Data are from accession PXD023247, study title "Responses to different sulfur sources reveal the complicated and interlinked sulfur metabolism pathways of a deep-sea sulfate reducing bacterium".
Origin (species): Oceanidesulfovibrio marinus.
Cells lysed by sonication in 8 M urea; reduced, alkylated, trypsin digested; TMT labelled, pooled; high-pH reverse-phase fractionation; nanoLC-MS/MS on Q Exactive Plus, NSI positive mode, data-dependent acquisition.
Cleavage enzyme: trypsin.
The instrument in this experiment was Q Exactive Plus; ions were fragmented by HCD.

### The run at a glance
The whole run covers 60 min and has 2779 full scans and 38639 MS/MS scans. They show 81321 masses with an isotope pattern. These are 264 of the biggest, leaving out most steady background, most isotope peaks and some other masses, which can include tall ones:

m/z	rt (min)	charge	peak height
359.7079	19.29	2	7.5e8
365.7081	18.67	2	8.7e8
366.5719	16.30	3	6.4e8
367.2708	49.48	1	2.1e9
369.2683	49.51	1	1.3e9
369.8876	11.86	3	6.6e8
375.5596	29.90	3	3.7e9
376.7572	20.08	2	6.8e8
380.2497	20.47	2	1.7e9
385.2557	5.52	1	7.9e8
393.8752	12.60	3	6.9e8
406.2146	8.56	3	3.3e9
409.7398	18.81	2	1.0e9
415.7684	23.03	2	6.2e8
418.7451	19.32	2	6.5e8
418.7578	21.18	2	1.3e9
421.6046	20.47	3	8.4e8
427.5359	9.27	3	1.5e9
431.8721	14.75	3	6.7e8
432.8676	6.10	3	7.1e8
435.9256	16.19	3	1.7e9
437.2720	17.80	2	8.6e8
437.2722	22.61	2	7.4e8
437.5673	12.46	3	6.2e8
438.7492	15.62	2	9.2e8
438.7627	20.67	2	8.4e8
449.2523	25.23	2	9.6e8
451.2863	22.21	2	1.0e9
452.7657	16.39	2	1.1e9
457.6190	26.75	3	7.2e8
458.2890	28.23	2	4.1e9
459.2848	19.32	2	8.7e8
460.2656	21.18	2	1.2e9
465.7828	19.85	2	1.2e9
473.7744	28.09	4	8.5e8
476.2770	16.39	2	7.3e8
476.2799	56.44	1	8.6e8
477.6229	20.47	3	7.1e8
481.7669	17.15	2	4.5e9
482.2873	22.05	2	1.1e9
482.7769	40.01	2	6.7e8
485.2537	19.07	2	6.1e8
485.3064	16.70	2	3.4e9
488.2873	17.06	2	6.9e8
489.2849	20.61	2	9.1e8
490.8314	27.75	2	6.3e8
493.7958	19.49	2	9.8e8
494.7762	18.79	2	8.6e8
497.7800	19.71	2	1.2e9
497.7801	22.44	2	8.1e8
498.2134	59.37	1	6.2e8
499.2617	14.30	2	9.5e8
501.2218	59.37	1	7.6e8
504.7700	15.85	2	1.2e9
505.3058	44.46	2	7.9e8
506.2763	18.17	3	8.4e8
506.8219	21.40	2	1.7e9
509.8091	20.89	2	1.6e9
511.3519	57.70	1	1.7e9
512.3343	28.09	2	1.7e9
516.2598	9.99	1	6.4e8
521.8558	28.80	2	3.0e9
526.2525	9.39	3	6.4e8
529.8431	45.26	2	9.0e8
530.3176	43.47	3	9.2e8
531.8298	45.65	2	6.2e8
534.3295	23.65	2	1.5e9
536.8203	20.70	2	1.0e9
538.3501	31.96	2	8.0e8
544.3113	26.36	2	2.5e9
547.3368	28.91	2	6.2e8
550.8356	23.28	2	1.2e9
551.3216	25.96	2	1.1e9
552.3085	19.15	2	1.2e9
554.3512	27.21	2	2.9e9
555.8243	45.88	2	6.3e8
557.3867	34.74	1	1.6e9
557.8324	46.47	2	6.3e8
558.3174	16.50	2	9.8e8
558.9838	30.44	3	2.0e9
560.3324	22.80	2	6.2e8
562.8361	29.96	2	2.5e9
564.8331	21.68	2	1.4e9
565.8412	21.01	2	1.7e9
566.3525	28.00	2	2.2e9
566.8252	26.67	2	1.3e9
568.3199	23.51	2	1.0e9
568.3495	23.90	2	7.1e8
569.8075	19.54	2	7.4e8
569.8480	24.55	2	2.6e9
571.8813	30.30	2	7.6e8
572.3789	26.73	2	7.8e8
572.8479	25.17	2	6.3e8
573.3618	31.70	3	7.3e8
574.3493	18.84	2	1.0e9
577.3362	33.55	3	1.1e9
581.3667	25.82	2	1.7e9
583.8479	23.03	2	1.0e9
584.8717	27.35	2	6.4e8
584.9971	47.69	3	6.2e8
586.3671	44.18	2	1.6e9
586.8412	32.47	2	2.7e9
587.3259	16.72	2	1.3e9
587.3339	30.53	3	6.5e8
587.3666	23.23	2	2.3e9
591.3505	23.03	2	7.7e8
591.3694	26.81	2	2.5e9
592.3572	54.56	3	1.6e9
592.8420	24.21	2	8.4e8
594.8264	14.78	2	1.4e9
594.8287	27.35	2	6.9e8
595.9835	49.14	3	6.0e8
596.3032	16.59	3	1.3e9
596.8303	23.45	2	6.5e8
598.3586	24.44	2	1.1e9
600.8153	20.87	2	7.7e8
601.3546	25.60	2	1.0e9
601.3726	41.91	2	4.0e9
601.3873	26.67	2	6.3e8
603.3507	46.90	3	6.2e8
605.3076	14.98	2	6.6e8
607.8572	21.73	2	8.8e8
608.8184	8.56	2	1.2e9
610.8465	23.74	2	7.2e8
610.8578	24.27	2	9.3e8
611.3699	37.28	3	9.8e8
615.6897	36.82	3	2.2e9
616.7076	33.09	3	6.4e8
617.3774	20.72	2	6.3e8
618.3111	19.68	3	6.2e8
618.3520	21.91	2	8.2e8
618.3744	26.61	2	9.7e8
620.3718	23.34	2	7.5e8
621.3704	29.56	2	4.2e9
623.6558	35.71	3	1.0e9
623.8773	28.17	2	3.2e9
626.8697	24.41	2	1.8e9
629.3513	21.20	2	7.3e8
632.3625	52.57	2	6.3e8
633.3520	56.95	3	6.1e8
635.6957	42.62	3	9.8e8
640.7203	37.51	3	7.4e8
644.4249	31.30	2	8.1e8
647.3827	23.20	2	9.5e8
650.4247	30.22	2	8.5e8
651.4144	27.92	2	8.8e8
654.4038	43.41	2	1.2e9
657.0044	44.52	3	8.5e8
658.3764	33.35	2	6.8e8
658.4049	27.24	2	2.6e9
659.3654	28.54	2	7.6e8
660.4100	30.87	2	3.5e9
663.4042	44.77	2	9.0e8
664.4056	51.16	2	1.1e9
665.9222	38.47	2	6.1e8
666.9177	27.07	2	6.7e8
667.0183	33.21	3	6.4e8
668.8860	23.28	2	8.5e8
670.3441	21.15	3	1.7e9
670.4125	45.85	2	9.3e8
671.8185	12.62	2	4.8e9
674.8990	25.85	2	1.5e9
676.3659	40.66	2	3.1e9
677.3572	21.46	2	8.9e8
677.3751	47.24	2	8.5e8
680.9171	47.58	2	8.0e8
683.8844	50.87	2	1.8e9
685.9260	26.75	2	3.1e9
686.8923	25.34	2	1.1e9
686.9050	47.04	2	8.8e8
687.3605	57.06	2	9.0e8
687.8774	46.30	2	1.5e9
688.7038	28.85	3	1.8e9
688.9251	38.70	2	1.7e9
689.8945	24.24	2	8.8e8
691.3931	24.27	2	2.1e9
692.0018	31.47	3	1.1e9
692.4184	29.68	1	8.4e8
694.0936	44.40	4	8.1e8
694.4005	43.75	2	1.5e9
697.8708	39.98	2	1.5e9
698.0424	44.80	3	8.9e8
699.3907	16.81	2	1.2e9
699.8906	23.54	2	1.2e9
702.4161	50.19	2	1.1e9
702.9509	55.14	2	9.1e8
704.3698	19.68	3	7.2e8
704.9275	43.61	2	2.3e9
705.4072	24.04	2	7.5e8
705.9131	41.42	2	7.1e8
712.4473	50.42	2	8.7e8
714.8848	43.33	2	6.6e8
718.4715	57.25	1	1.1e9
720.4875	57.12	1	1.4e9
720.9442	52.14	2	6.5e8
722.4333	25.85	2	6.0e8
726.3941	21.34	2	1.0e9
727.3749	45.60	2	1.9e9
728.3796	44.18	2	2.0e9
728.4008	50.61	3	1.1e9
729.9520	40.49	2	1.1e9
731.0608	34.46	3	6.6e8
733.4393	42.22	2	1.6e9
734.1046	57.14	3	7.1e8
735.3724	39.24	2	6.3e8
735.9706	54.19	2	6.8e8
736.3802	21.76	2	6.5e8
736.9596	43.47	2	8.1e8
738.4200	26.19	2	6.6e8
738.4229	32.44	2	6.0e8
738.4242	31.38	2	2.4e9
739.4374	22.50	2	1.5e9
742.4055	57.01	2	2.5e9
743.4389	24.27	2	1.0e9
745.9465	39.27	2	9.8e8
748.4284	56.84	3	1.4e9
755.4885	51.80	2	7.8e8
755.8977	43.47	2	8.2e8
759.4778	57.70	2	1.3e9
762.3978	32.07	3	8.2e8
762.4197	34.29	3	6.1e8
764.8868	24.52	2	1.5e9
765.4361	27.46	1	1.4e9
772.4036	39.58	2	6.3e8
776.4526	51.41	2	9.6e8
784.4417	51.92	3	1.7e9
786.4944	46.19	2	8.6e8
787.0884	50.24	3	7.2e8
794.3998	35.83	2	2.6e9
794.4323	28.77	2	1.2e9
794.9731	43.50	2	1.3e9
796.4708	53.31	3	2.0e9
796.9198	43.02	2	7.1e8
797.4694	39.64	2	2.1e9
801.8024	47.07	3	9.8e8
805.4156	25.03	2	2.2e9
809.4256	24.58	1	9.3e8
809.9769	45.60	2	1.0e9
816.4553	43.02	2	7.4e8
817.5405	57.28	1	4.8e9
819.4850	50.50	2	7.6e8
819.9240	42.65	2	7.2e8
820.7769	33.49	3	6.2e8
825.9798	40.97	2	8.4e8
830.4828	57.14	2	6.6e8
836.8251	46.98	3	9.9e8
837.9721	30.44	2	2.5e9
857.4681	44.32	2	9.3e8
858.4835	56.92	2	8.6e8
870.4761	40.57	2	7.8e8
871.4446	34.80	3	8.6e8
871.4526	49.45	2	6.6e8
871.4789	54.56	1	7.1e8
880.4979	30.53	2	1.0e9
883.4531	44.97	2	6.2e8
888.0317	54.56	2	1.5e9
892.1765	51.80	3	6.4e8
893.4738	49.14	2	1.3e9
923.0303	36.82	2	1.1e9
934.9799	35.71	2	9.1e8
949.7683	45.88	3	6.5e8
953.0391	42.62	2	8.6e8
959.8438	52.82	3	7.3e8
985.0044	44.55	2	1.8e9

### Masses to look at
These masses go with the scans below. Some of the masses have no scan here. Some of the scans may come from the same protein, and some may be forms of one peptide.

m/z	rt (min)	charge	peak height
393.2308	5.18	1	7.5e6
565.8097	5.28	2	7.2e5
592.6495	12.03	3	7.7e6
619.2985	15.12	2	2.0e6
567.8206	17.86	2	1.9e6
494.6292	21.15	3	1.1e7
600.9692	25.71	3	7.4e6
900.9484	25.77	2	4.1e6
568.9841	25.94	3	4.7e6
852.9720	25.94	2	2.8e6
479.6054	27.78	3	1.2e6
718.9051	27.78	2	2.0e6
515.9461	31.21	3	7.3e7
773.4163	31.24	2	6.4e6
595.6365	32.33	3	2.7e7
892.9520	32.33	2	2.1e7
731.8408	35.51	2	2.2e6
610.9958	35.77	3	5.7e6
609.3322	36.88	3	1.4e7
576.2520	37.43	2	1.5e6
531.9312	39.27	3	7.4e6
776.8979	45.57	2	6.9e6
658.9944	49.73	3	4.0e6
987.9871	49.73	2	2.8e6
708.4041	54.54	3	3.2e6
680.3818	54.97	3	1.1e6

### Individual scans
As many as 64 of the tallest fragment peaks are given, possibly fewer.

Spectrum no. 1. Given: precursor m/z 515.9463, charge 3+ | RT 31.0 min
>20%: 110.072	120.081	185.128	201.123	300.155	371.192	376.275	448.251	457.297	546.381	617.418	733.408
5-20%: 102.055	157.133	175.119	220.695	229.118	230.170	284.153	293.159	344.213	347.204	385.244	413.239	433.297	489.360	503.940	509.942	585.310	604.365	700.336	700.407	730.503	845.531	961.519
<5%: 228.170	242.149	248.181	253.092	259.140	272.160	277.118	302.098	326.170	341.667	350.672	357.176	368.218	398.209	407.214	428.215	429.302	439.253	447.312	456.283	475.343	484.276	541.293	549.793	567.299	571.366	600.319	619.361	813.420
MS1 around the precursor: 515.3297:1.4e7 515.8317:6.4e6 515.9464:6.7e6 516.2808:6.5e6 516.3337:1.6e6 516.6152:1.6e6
Labelled peaks: 175.119 -> y1 +R, 347.204 -> y3 +AT, 448.251 -> y4 +T, 585.310 -> y5 +H, 293.159 -> y5++, 700.336 -> y6 +D, 350.672 -> y6++, 813.420 -> y7 +L, 407.214 -> y7++, 344.213 -> b1 +(tmt)-N, 457.297 -> b2 +I, 604.365 -> b3 +F, 733.408 -> b4 +E, 961.519 -> b6 +LD, 549.793 -> b7++ +H, 600.319 -> b8++ +T, 259.140 -> y2-NH3, 567.299 -> y5-H2O, 284.153 -> y5-H2O++, 341.667 -> y6-H2O++, 398.209 -> y7-H2O++, 429.302 -> a2, 509.942 -> precursor-H2O+++, 102.055 -> imm. E, 110.072 -> imm. H, 120.081 -> imm. F, 230.170 -> tag ion
Matches:
1. (tmt)-NIFELDHTATR (99%)
From: VOC domain-containing protein (E8L03_17185, A0ABX6NIS8)

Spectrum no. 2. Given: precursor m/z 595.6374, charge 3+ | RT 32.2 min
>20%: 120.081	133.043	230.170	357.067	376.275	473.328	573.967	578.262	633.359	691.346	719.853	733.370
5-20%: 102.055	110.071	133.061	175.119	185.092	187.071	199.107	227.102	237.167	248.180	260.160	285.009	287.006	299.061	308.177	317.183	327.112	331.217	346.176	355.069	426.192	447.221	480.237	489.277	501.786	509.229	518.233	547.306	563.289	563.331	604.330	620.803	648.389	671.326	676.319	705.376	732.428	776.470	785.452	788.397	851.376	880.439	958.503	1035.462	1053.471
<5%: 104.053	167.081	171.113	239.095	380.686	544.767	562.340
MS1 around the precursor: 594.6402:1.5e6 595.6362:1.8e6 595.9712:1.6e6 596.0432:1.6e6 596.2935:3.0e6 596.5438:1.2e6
Labelled peaks: 376.275 -> y1 +K(tmt), 473.328 -> y2 +P, 237.167 -> y2++, 633.359 -> y3 +C(cam), 317.183 -> y3++, 732.428 -> y4 +V, 447.221 -> b2 +(tmt)-GC(cam), 578.262 -> b3 +M, 691.346 -> b4 +L, 851.376 -> b5 +C(cam), 1053.471 -> b7 +TT, 1035.462 -> b7-H2O, 104.053 -> imm. M, 133.043 -> imm. C(cam), 230.170 -> tag ion
Matches:
1. (tmt)-GC(cam)MLC(cam)TTVC(cam)PK(tmt) (99%)
From: (Fe-S)-binding protein (DQK91_04180, A0A6P1ZJV7)

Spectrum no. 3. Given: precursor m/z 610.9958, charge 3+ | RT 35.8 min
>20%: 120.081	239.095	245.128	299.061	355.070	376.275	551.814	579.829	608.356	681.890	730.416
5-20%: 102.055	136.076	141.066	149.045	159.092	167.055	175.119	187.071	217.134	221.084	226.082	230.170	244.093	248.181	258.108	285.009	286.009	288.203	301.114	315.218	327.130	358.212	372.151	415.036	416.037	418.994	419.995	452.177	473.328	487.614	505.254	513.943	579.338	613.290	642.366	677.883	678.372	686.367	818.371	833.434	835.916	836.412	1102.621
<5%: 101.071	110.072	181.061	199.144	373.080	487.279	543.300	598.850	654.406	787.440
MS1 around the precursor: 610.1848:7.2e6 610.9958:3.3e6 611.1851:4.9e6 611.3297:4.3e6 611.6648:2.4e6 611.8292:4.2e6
Labelled peaks: 376.275 -> y1 +K(tmt), 473.328 -> y2 +P, 315.218 -> y3++ +R, 1102.621 -> y7, 551.814 -> y7++, 608.356 -> y8++ +L, 681.890 -> y9++ +F, 730.416 -> y10++ +P, 787.440 -> y11++ +N, 258.108 -> b3 +AGE, 372.151 -> b4 +N, 543.300 -> y7-NH3++, 452.177 -> b5-NH3, 101.071 -> a2, 301.114 -> internal-GEN, 358.212 -> internal-PFL, 102.055 -> imm. E, 120.081 -> imm. F, 230.170 -> tag ion
Matches:
1. AGENPFLPFNDRPK(tmt) (99%)
From: VOC domain-containing protein (E8L03_17185, A0ABX6NIS8)

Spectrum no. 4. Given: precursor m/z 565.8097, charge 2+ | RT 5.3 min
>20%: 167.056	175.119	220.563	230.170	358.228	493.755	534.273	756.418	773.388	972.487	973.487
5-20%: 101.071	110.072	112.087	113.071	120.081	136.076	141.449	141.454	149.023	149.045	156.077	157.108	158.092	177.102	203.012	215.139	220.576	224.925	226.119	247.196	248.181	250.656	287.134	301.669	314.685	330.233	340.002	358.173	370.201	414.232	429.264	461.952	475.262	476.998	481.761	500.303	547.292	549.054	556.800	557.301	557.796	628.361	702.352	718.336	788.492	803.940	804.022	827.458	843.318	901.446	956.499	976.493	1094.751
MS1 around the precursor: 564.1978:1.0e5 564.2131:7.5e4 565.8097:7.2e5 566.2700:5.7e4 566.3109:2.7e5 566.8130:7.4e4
Labelled peaks: 175.119 -> y1 +R, 702.352 -> y6, 773.388 -> y7 +A, 358.228 -> b1 +(tmt)-Q, 429.264 -> b2 +A, 500.303 -> b3 +A, 628.361 -> b4 +Q, 756.418 -> b5 +Q, 827.458 -> b6 +A, 956.499 -> b7 +E, 157.108 -> y1-H2O, 158.092 -> y1-NH3, 287.134 -> y2-NH3, 358.173 -> y3-NH3, 330.233 -> a1, 556.800 -> precursor-H2O++, 101.071 -> imm. Q, 112.087 -> imm. R-NH3, 230.170 -> tag ion
Matches:
1. (tmt)-QAAQQAER (95%)
From: histidine kinase (E8L03_07065, A0ABX6NDM7)

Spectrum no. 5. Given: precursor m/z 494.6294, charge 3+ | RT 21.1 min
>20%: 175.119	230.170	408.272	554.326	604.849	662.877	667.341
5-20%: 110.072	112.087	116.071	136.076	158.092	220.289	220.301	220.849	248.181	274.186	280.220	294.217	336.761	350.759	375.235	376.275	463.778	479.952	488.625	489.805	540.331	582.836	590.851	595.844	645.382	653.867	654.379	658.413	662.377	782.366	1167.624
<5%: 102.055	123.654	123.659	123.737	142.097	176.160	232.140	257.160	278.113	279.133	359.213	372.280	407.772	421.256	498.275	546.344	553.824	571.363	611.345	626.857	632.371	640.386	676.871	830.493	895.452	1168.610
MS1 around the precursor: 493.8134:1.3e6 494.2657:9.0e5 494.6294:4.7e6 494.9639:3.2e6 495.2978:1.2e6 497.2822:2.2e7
Labelled peaks: 175.119 -> y1 +R, 274.186 -> y2 +V, 375.235 -> y3 +T, 667.341 -> y5 +YE, 782.366 -> y6 +D, 895.452 -> y7 +I, 294.217 -> b1++ +(tmt)-K(tmt), 350.759 -> b2++ +I, 408.272 -> b3++ +D, 489.805 -> b4++ +Y, 554.326 -> b5++ +E, 604.849 -> b6++ +T, 654.379 -> b7++ +V, 158.092 -> y1-NH3, 257.160 -> y2-NH3, 595.844 -> b6-H2O++, 645.382 -> b7-H2O++, 488.625 -> precursor-H2O+++, 102.055 -> imm. E, 112.087 -> imm. R-NH3, 136.076 -> imm. Y, 230.170 -> tag ion
Matches:
1. (tmt)-K(tmt)IDYETVR (99%)
From: Flagellar hook-associated protein 2 (E8L03_09570, A0ABX6NHI2)

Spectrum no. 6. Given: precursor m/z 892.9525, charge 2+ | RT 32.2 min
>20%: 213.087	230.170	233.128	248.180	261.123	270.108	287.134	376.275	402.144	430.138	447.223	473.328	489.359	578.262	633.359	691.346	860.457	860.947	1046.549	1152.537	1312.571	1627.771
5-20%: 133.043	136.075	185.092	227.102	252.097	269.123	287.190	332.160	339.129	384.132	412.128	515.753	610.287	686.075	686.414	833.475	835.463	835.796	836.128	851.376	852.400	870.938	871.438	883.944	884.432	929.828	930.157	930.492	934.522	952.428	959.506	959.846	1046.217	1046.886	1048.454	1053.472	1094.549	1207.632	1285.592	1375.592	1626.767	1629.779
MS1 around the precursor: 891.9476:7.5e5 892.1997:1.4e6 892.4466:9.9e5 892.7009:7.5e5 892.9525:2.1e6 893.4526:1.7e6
Same neutral mass as scan 2, in a different charge state and at about the same time. The peaks in common include scan 2's b2, b3, b4, b5, b7, y1, y2 and y3.
Labelled peaks: 376.275 -> y1 +K(tmt), 473.328 -> y2 +P, 633.359 -> y3 +C(cam), 833.475 -> y5 +TV, 934.522 -> y6 +T, 1094.549 -> y7 +C(cam), 1207.632 -> y8 +L, 287.190 -> b1 +(tmt)-G, 447.223 -> b2 +C(cam), 578.262 -> b3 +M, 691.346 -> b4 +L, 851.376 -> b5 +C(cam), 952.428 -> b6 +T, 1053.472 -> b7 +T, 1152.537 -> b8 +V, 1312.571 -> b9 +C(cam), 883.944 -> precursor-H2O++, 884.432 -> precursor-NH3++, 133.043 -> imm. C(cam), 230.170 -> tag ion
Matches:
1. (tmt)-GC(cam)MLC(cam)TTVC(cam)PK(tmt) (99%)
From: (Fe-S)-binding protein (DQK91_04180, A0A6P1ZJV7)

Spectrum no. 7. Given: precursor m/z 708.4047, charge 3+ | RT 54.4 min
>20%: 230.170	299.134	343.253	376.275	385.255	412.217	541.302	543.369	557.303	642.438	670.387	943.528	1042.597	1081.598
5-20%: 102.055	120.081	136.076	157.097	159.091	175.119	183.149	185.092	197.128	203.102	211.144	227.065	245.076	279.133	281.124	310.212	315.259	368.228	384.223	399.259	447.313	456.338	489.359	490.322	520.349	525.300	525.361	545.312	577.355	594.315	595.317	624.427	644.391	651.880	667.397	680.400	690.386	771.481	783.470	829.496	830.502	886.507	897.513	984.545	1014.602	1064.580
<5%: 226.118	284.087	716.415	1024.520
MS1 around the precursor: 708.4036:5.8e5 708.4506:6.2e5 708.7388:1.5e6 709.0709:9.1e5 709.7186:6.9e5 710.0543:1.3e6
Labelled peaks: 175.119 -> y1 +R, 385.255 -> y3 +PL, 557.303 -> y5 +GD, 670.387 -> y6 +I, 783.470 -> y7 +L, 897.513 -> y8 +N, 984.545 -> y9 +S, 1081.598 -> y10 +P, 541.302 -> y10++, 594.315 -> y17+++, 343.253 -> b1 +(tmt)-L, 456.338 -> b2 +L, 543.369 -> b3 +S, 642.438 -> b4 +V, 771.481 -> b5 +E, 886.507 -> b6 +D, 943.528 -> b7 +G, 1042.597 -> b8 +V, 368.228 -> y3-NH3, 1064.580 -> y10-NH3, 525.361 -> b3-H2O, 624.427 -> b4-H2O, 315.259 -> a1, 1014.602 -> a8, 157.097 -> internal-GV, 183.149 -> internal-PL-CO, 185.092 -> internal-PS, 197.128 -> internal-VP, 211.144 -> internal-PL, 227.065 -> internal-ED-H2O, 245.076 -> internal-ED, 281.124 -> internal-PSN-H2O, 299.134 -> internal-PSN, 412.217 -> internal-PSNL, 525.300 -> internal-PSNLI, 102.055 -> imm. E, 230.170 -> tag ion
Matches:
1. (tmt)-LLSVEDGVPSNLIGDPLR (99%)
From: histidine kinase (E8L03_07065, A0ABX6NDM7)

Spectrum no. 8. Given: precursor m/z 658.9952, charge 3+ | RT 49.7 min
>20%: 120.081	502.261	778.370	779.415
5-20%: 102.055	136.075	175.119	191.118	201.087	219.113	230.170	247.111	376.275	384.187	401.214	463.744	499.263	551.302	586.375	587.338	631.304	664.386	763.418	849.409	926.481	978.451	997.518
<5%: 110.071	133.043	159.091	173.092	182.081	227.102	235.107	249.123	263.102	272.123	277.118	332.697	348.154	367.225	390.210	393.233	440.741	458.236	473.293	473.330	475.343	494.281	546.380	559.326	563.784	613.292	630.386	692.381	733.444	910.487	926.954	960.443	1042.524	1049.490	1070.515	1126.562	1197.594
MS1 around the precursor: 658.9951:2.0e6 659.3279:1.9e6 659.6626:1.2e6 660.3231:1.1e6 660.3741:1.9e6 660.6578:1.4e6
Labelled peaks: 175.119 -> y1 +R, 401.214 -> y3 +PE, 502.261 -> y4 +T, 631.304 -> y5 +E, 778.370 -> y6 +F, 849.409 -> y7 +A, 978.451 -> y8 +E, 1049.490 -> y9 +A, 393.233 -> b1 +(tmt)-Y, 494.281 -> b2 +T, 551.302 -> b3 +G, 664.386 -> b4 +L, 779.415 -> b5 +D, 926.481 -> b6 +F, 997.518 -> b7 +A, 1126.562 -> b8 +E, 1197.594 -> b9 +A, 384.187 -> y3-NH3, 613.292 -> y5-H2O, 960.443 -> y8-H2O, 173.092 -> internal-AE-CO, 191.118 -> internal-FA-CO, 201.087 -> internal-AE, 219.113 -> internal-FA, 227.102 -> internal-PE, 235.107 -> internal-DF-CO, 249.123 -> internal-FE-CO, 263.102 -> internal-DF, 272.123 -> internal-AEA, 277.118 -> internal-FE, 348.154 -> internal-FAE, 102.055 -> imm. E, 120.081 -> imm. F, 136.075 -> imm. Y, 230.170 -> tag ion
Matches:
1. (tmt)-YTGLDFAEAFETPER (99%)
From: VOC domain-containing protein (E8L03_17185, A0ABX6NIS8)

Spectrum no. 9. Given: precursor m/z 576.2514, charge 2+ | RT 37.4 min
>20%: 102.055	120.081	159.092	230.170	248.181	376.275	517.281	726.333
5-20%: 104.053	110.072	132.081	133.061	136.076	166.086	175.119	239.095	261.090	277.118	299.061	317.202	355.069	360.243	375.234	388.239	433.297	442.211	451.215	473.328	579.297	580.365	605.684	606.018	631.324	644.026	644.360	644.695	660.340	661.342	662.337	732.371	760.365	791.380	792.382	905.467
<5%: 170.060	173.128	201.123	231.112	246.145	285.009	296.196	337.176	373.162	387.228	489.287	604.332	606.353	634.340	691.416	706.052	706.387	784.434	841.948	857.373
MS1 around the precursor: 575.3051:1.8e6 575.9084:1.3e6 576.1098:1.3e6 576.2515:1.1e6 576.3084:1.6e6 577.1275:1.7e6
Labelled peaks: 166.086 -> y1 +F, 579.297 -> b3 +(tmt)-YEG, 726.333 -> b4 +M(ox), 857.373 -> b5 +M, 277.118 -> y2-H2O, 662.337 -> b4-CH4SO, 102.055 -> imm. E, 104.053 -> imm. M, 120.081 -> imm. F, 136.076 -> imm. Y, 230.170 -> tag ion
Matches:
1. (tmt)-YEGM(ox)MEF (60%)
From: Uncharacterized protein (DQK91_19615, A0A6P1ZCB0), if the peptide is right

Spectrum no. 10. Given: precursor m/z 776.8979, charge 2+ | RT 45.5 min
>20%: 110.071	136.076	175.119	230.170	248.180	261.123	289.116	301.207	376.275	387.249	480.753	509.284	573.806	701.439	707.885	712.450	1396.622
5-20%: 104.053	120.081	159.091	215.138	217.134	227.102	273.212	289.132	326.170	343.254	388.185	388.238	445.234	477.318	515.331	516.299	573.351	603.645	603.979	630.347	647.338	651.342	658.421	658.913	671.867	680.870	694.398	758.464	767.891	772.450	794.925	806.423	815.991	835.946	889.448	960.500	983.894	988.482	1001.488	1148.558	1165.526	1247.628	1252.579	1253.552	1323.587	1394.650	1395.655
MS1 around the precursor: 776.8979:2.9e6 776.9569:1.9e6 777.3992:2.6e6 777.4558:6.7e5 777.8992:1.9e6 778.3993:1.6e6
Labelled peaks: 175.119 -> y1 +R, 1252.579 -> y12, 301.207 -> b1 +(tmt)-A, 388.238 -> b2 +S, 516.299 -> b4 +GA, 647.338 -> b5 +M, 960.500 -> b8 +ELA, 1148.558 -> b10 +MG, 1247.628 -> b11 +V, 289.132 -> y2-NH3, 273.212 -> a1, 767.891 -> precursor-H2O++, 104.053 -> imm. M, 230.170 -> tag ion
Matches:
1. (tmt)-ASGAMELAMGVMR (99%)
From: Uncharacterized protein (DQK91_19615, A0A6P1ZCB0)

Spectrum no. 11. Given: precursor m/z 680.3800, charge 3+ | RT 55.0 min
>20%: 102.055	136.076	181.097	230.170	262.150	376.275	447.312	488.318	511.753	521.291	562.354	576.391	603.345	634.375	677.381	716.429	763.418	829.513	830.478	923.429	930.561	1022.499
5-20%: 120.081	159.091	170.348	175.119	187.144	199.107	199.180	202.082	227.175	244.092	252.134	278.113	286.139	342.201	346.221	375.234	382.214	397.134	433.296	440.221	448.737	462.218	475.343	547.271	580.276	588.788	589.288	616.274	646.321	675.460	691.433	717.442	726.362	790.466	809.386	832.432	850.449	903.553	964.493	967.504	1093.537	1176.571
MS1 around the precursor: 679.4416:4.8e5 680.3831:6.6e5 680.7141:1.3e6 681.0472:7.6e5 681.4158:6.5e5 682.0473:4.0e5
Labelled peaks: 376.275 -> y1 +K(tmt), 562.354 -> y2 +W, 677.381 -> y3 +D, 790.466 -> y4 +L, 903.553 -> y5 +L, 646.321 -> b4, 809.386 -> b5 +Y, 923.429 -> b6 +N, 1022.499 -> b7 +V, 342.201 -> internal-LLD, 102.055 -> imm. E, 136.076 -> imm. Y, 159.091 -> imm. W, 230.170 -> tag ion
Matches:
1. (tmt)-GEETYNVILLDWK(tmt) with an M+1 precursor (99%)
From: histidine kinase (E8L03_07065, A0ABX6NDM7)

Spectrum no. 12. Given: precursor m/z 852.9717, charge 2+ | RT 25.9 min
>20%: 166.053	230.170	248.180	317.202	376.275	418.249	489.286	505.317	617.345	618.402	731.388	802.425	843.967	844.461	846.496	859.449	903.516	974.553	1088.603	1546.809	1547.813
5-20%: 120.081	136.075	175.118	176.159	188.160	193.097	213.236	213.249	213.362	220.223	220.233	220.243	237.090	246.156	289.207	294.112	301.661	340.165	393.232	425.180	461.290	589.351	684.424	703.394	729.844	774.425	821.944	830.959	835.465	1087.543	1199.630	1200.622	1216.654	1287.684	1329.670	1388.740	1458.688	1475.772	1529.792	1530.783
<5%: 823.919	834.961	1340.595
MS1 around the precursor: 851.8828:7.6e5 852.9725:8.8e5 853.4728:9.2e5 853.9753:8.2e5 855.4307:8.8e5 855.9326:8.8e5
Labelled peaks: 376.275 -> y1 +K(tmt), 505.317 -> y2 +E, 618.402 -> y3 +L, 846.496 -> y5 +PM, 903.516 -> y6 +G, 974.553 -> y7 +A, 1088.603 -> y8 +N, 1216.654 -> y9 +Q, 1287.684 -> y10 +A, 1388.740 -> y11 +T, 317.202 -> b1 +(tmt)-S, 418.249 -> b2 +T, 489.286 -> b3 +A, 617.345 -> b4 +Q, 731.388 -> b5 +N, 802.425 -> b6 +A, 859.449 -> b7 +G, 1087.543 -> b9 +PM, 1200.622 -> b10 +L, 1329.670 -> b11 +E, 1199.630 -> y9-NH3, 289.207 -> a1, 461.290 -> a3, 589.351 -> a4, 703.394 -> a5, 774.425 -> a6, 843.967 -> precursor-H2O++, 844.461 -> precursor-NH3++, 230.170 -> tag ion
Matches:
1. (tmt)-STAQNAGPMLEK(tmt) (99%)
From: histidine kinase (E8L03_07065, A0ABX6NDM7)

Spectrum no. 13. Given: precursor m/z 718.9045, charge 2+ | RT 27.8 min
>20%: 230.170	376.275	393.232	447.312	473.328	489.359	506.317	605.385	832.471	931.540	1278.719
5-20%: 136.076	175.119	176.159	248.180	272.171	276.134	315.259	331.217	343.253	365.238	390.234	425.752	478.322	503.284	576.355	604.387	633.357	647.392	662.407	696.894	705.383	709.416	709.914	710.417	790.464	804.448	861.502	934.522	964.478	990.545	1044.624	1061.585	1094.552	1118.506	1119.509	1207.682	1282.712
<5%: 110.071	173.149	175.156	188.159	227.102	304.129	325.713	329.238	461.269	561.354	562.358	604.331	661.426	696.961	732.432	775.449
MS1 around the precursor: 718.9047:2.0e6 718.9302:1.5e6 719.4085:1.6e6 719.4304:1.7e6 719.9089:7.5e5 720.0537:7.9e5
Relative to scan 2, this peptide measures about 348.10 Da lighter. Shared peaks include scan 2's y1, y2, y3 and y4. Shifted by that mass: that scan's b4 to 343.253 (b1 here), b5 to 503.284 (b2 here), b7 to 705.383 (b4 here).
Labelled peaks: 376.275 -> y1 +K(tmt), 473.328 -> y2 +P, 633.357 -> y3 +C(cam), 732.432 -> y4 +V, 934.522 -> y6 +TT, 1094.552 -> y7 +C(cam), 343.253 -> b1 +(tmt)-L, 503.284 -> b2 +C(cam), 604.331 -> b3 +T, 705.383 -> b4 +T, 804.448 -> b5 +V, 964.478 -> b6 +C(cam), 315.259 -> a1, 230.170 -> tag ion
Matches:
1. (tmt)-LC(cam)TTVC(cam)PK(tmt) (99%)
From: (Fe-S)-binding protein (DQK91_04180, A0A6P1ZJV7)

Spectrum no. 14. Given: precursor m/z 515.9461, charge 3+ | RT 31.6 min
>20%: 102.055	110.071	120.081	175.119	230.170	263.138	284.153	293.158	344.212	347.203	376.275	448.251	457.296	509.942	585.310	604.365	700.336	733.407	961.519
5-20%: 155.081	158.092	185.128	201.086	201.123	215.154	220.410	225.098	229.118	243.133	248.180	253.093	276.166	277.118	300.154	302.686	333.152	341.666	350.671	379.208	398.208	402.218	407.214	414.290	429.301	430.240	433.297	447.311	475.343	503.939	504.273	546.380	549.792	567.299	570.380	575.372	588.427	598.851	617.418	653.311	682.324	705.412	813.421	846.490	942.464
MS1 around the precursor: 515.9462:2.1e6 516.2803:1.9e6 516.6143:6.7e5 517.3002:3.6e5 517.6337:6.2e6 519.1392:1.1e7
Same precursor as scan 1. Shared peaks include that scan's y3, y4, y5, y5++, y6, y6++, y7 and y7++.
Labelled peaks: 175.119 -> y1 +R, 276.166 -> y2 +T, 347.203 -> y3 +A, 448.251 -> y4 +T, 585.310 -> y5 +H, 293.158 -> y5++, 700.336 -> y6 +D, 350.671 -> y6++, 813.421 -> y7 +L, 407.214 -> y7++, 942.464 -> y8 +E, 344.212 -> b1 +(tmt)-N, 457.296 -> b2 +I, 604.365 -> b3 +F, 733.407 -> b4 +E, 846.490 -> b5 +L, 961.519 -> b6 +D, 549.792 -> b7++ +H, 158.092 -> y1-NH3, 430.240 -> y4-H2O, 567.299 -> y5-H2O, 284.153 -> y5-H2O++, 682.324 -> y6-H2O, 341.666 -> y6-H2O++, 398.208 -> y7-H2O++, 429.301 -> a2, 705.412 -> a4, 509.942 -> precursor-H2O+++, 201.123 -> internal-LD-CO, 225.098 -> internal-DH-CO, 229.118 -> internal-LD, 243.133 -> internal-EL, 253.093 -> internal-DH, 277.118 -> internal-FE, 102.055 -> imm. E, 110.071 -> imm. H, 120.081 -> imm. F, 230.170 -> tag ion
Matches:
1. (tmt)-NIFELDHTATR (99%)
From: VOC domain-containing protein (E8L03_17185, A0ABX6NIS8)

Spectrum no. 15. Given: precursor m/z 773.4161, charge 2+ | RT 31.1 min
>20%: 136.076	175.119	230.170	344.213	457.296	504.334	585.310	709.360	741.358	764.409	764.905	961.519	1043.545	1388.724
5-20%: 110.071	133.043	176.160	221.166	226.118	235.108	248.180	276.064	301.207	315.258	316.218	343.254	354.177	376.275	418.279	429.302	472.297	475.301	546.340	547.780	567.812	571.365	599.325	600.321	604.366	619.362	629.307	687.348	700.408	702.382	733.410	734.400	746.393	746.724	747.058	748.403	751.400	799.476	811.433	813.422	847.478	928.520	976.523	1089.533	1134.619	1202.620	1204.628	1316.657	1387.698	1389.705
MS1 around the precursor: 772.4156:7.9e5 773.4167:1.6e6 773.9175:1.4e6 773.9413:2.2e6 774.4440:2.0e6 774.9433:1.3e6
Same neutral mass as scan 1, at another charge and at about the same time. Shared peaks include that scan's b2, b3, b4, b6, b8++, y1, y5 and y7.
Labelled peaks: 175.119 -> y1 +R, 585.310 -> y5, 813.422 -> y7 +LD, 1089.533 -> y9 +FE, 1202.620 -> y10 +I, 344.213 -> b1 +(tmt)-N, 457.296 -> b2 +I, 604.366 -> b3 +F, 733.410 -> b4 +E, 961.519 -> b6 +LD, 600.321 -> b8++ +HT, 316.218 -> a1, 429.302 -> a2, 764.409 -> precursor-H2O++, 764.905 -> precursor-NH3++, 110.071 -> imm. H, 230.170 -> tag ion
Matches:
1. (tmt)-NIFELDHTATR (99%)
From: VOC domain-containing protein (E8L03_17185, A0ABX6NIS8)

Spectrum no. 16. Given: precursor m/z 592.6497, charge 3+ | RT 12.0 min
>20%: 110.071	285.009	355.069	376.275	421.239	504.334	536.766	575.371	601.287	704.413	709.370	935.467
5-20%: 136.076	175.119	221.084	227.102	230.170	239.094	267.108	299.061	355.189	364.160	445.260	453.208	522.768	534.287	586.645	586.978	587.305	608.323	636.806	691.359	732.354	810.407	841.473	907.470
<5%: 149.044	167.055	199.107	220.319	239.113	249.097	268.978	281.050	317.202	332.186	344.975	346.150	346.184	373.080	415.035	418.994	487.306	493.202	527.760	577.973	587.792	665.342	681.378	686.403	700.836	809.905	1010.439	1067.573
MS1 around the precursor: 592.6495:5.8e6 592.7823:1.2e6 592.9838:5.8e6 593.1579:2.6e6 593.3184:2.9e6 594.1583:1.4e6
Labelled peaks: 376.275 -> y1 +K(tmt), 504.334 -> y2 +Q, 575.371 -> y3 +A, 704.413 -> y4 +E, 841.473 -> y5 +H, 421.239 -> y5++, 1067.573 -> y7 +PE, 534.287 -> y7++, 317.202 -> b1 +(tmt)-S, 445.260 -> b2 +Q, 608.323 -> b3 +Y, 709.370 -> b4 +T, 935.467 -> b6 +PE, 536.766 -> b7++ +H, 601.287 -> b8++ +E, 636.806 -> b9++ +A, 700.836 -> b10++ +Q, 487.306 -> y2-NH3, 686.403 -> y4-H2O, 691.359 -> b4-H2O, 527.760 -> b7-H2O++, 681.378 -> a4, 907.470 -> a6, 586.645 -> precursor-H2O+++, 586.978 -> precursor-NH3+++, 199.107 -> internal-TP, 227.102 -> internal-PE, 239.113 -> internal-EH-CO, 249.097 -> internal-EH-H2O, 267.108 -> internal-EH, 346.150 -> internal-PEH-H2O, 364.160 -> internal-PEH, 493.202 -> internal-PEHE, 110.071 -> imm. H, 136.076 -> imm. Y, 230.170 -> tag ion
Matches:
1. (tmt)-SQYTPEHEAQK(tmt) (99%)
From: Uncharacterized protein (DQK91_19615, A0A6P1ZCB0)

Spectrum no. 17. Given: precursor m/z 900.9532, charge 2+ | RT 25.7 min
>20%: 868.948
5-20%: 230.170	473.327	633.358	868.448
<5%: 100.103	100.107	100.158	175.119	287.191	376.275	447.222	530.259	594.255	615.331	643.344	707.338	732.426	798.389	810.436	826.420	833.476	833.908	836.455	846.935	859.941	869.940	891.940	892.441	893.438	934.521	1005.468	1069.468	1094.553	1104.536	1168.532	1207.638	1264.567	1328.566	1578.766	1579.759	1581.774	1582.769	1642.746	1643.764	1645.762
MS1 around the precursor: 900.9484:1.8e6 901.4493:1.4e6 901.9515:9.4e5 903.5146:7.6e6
Compared with scan 6, this peptide measures about 16.00 Da heavier. The peaks in common include that scan's b2, y1, y2, y3, y5, y6, y7 and y8. Moved by the same mass: that scan's b3 to 594.255, b4 to 707.338, b7 to 1069.468, b8 to 1168.532, b9 to 1328.566.
Labelled peaks: 376.275 -> y1 +K(tmt), 473.327 -> y2 +P, 633.358 -> y3 +C(cam), 732.426 -> y4 +V, 833.476 -> y5 +T, 934.521 -> y6 +T, 1094.553 -> y7 +C(cam), 1207.638 -> y8 +L, 287.191 -> b1 +(tmt)-G, 447.222 -> b2 +C(cam), 594.255 -> b3 +M(ox), 707.338 -> b4 +L, 1069.468 -> b7 +C(cam)TT, 1168.532 -> b8 +V, 1328.566 -> b9 +C(cam), 530.259 -> b3-CH4SO, 643.344 -> b4-CH4SO, 1005.468 -> b7-CH4SO, 1104.536 -> b8-CH4SO, 1264.567 -> b9-CH4SO, 868.948 -> precursor-CH4SO++, 891.940 -> precursor-H2O++, 892.441 -> precursor-NH3++, 230.170 -> tag ion
Matches:
1. (tmt)-GC(cam)M(ox)LC(cam)TTVC(cam)PK(tmt) (99%)
From: (Fe-S)-binding protein (DQK91_04180, A0A6P1ZJV7)

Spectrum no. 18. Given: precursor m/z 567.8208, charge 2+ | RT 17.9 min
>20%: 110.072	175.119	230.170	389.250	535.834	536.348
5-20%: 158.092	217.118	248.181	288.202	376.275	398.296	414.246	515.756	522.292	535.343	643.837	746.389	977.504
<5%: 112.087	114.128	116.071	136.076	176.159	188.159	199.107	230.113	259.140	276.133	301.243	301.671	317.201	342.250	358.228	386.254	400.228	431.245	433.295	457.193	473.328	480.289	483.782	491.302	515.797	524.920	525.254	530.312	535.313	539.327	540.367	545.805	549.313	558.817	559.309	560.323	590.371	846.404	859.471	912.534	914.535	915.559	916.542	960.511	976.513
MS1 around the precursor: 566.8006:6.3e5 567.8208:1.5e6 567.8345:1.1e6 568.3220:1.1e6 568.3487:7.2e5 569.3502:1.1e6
Labelled peaks: 175.119 -> y1 +R, 389.250 -> y3 +LT, 317.201 -> b1 +(tmt)-S, 431.245 -> b2 +N, 530.312 -> b3 +V, 746.389 -> b5 +TD, 859.471 -> b6 +L, 960.511 -> b7 +T, 158.092 -> y1-NH3, 259.140 -> y2-NH3, 558.817 -> precursor-H2O++, 559.309 -> precursor-NH3++, 112.087 -> imm. R-NH3, 230.170 -> tag ion
Matches:
1. (tmt)-SNVTDLTR (98%)
From: VOC domain-containing protein (E8L03_17185, A0ABX6NIS8)

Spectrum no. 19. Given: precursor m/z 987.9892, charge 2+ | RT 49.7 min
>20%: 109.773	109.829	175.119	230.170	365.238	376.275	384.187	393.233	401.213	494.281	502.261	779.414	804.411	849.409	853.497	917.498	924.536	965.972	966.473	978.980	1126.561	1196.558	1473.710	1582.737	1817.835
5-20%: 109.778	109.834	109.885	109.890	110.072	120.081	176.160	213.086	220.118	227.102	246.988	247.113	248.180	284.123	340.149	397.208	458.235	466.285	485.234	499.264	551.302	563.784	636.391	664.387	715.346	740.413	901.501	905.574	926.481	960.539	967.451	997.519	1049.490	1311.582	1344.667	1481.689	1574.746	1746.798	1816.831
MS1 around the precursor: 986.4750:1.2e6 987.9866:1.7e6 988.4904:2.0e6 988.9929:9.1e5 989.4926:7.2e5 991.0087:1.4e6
The same neutral mass as scan 8, at another charge and at about the same time. Recurring here: that scan's b6, b7, b8, y1, y3, y4, y7 and y9.
Labelled peaks: 175.119 -> y1 +R, 401.213 -> y3 +PE, 502.261 -> y4 +T, 849.409 -> y7 +AFE, 1049.490 -> y9 +AE, 1196.558 -> y10 +F, 1311.582 -> y11 +D, 1481.689 -> y13 +GL, 1582.737 -> y14 +T, 393.233 -> b1 +(tmt)-Y, 494.281 -> b2 +T, 551.302 -> b3 +G, 664.387 -> b4 +L, 779.414 -> b5 +D, 926.481 -> b6 +F, 997.519 -> b7 +A, 1126.561 -> b8 +E, 1344.667 -> b10 +AF, 1473.710 -> b11 +E, 1574.746 -> b12 +T, 384.187 -> y3-NH3, 485.234 -> y4-NH3, 365.238 -> a1, 466.285 -> a2, 636.391 -> a4, 978.980 -> precursor-H2O++, 227.102 -> internal-PE, 120.081 -> imm. F, 230.170 -> tag ion
Matches:
1. (tmt)-YTGLDFAEAFETPER (99%)
From: VOC domain-containing protein (E8L03_17185, A0ABX6NIS8)

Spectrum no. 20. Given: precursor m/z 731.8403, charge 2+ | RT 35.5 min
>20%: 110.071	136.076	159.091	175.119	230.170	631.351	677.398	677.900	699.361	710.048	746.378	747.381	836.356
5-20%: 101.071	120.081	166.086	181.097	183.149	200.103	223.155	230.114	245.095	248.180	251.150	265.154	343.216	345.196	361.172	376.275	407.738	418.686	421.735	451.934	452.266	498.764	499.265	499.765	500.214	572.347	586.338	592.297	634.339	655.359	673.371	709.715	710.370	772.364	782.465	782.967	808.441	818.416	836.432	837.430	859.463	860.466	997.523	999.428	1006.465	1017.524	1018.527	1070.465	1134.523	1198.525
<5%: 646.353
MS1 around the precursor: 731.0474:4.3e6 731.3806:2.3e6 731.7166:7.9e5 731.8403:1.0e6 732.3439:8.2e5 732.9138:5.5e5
Labelled peaks: 166.086 -> y1 +F, 265.154 -> y2 +V, 592.297 -> b3 +(tmt)-M(ox)SQ, 999.428 -> b6 +EDY, 1070.465 -> b7 +A, 1198.525 -> b8 +Q, 772.364 -> b5-CH4SO, 1006.465 -> b7-CH4SO, 1134.523 -> b8-CH4SO, 101.071 -> imm. Q, 120.081 -> imm. F, 136.076 -> imm. Y, 230.170 -> tag ion
Matches:
1. (tmt)-M(ox)SQEDYAQVF (80%)
From: VOC domain-containing protein (E8L03_17185, A0ABX6NIS8), if the peptide is right

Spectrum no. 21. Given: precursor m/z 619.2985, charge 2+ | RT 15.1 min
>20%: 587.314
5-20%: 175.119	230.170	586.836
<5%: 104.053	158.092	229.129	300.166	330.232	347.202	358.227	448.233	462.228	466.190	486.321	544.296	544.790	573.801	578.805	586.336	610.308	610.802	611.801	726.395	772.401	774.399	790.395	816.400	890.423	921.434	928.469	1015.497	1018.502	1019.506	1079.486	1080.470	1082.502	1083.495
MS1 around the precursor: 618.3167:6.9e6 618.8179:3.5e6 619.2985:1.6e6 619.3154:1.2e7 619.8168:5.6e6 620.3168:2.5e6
Labelled peaks: 175.119 -> y1 +R, 466.190 -> y3 +C(cam)M, 586.336 -> b4, 772.401 -> b6 +AD, 158.092 -> y1-NH3, 104.053 -> imm. M, 230.170 -> tag ion
Matches:
1. (tmt)-EAGVADC(cam)MR (90%)
From: Rhomboid family intramembrane serine protease (E8L03_06570, A0ABX6NEG0)

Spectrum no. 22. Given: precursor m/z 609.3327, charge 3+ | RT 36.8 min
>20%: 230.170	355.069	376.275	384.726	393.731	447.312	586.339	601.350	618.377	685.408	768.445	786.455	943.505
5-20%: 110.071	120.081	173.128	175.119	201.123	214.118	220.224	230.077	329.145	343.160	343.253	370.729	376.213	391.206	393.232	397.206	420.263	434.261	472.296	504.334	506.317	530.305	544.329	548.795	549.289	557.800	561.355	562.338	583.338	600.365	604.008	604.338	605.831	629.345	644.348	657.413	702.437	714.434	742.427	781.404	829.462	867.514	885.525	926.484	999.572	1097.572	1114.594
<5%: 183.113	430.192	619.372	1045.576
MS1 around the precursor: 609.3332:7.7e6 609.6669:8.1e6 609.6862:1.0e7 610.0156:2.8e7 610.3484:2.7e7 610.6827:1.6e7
Labelled peaks: 175.119 -> y1 +R, 530.305 -> y5, 644.348 -> y6 +N, 781.404 -> y7 +H, 391.206 -> y7++, 393.232 -> b1 +(tmt)-Y, 506.317 -> b2 +L, 702.437 -> b4 +PV, 1045.576 -> b7 +LDD, 110.071 -> imm. H, 230.170 -> tag ion
Matches:
1. (tmt)-YLPVLDDHNNAIGR (90%)
From: histidine kinase (E8L03_07065, A0ABX6NDM7)

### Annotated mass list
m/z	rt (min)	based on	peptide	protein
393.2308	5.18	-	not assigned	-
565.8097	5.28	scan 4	(tmt)-QAAQQAER	histidine kinase (A0ABX6NDM7)
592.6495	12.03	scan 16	(tmt)-SQYTPEHEAQK(tmt)	Uncharacterized protein (A0A6P1ZCB0)
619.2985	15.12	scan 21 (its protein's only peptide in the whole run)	(tmt)-EAGVADC(cam)MR	Rhomboid family intramembrane serine protease (A0ABX6NEG0) (rests on one peptide)
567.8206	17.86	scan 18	(tmt)-SNVTDLTR	VOC domain-containing protein (A0ABX6NIS8)
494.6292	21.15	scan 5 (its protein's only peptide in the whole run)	(tmt)-K(tmt)IDYETVR	Flagellar hook-associated protein 2 (A0ABX6NHI2) (rests on one peptide)
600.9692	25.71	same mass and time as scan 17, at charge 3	(tmt)-GC(cam)M(ox)LC(cam)TTVC(cam)PK(tmt)	(Fe-S)-binding protein (A0A6P1ZJV7)
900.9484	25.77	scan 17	(tmt)-GC(cam)M(ox)LC(cam)TTVC(cam)PK(tmt)	(Fe-S)-binding protein (A0A6P1ZJV7)
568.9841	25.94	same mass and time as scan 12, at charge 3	(tmt)-STAQNAGPMLEK(tmt)	histidine kinase (A0ABX6NDM7)
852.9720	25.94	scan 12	(tmt)-STAQNAGPMLEK(tmt)	histidine kinase (A0ABX6NDM7)
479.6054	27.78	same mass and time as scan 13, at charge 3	(tmt)-LC(cam)TTVC(cam)PK(tmt)	(Fe-S)-binding protein (A0A6P1ZJV7)
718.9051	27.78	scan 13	(tmt)-LC(cam)TTVC(cam)PK(tmt)	(Fe-S)-binding protein (A0A6P1ZJV7)
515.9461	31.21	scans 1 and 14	(tmt)-NIFELDHTATR	VOC domain-containing protein (A0ABX6NIS8)
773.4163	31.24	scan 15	(tmt)-NIFELDHTATR	VOC domain-containing protein (A0ABX6NIS8)
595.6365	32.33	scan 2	(tmt)-GC(cam)MLC(cam)TTVC(cam)PK(tmt)	(Fe-S)-binding protein (A0A6P1ZJV7)
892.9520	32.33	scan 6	(tmt)-GC(cam)MLC(cam)TTVC(cam)PK(tmt)	(Fe-S)-binding protein (A0A6P1ZJV7)
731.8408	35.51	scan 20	(tmt)-M(ox)SQEDYAQVF (uncertain)	VOC domain-containing protein (A0ABX6NIS8), if the peptide is right
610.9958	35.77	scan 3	AGENPFLPFNDRPK(tmt)	VOC domain-containing protein (A0ABX6NIS8)
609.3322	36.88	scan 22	(tmt)-YLPVLDDHNNAIGR	histidine kinase (A0ABX6NDM7)
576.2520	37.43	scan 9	(tmt)-YEGM(ox)MEF (uncertain)	Uncharacterized protein (A0A6P1ZCB0), if the peptide is right
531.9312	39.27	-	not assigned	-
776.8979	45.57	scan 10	(tmt)-ASGAMELAMGVMR	Uncharacterized protein (A0A6P1ZCB0)
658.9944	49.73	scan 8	(tmt)-YTGLDFAEAFETPER	VOC domain-containing protein (A0ABX6NIS8)
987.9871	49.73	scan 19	(tmt)-YTGLDFAEAFETPER	VOC domain-containing protein (A0ABX6NIS8)
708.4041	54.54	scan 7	(tmt)-LLSVEDGVPSNLIGDPLR	histidine kinase (A0ABX6NDM7)
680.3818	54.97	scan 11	(tmt)-GEETYNVILLDWK(tmt) with an M+1 precursor	histidine kinase (A0ABX6NDM7)

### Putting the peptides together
- Scans 1, 3, 8, 14, 15, 18 and 19: 4 peptides of VOC domain-containing protein (E8L03_17185, A0ABX6NIS8). These scans cover residues 55-69, 89-102, 195-205 and 347-354 of its 359 residues. Scan 20 may belong here too.
- Scans 2, 6, 13 and 17: 2 peptides of (Fe-S)-binding protein (DQK91_04180, A0A6P1ZJV7). These scans cover residues 13-23 of its 82 residues.
- Scans 4, 7, 11, 12 and 22: 5 peptides of histidine kinase (E8L03_07065, A0ABX6NDM7). These scans cover residues 355-362, 453-466, 595-612, 784-796 and 1148-1159 of its 1232 residues.
- Scans 10 and 16: 2 peptides of Uncharacterized protein (DQK91_19615, A0A6P1ZCB0). These scans cover residues 2-12 and 78-90 of its 118 residues. Scan 9 may belong here too.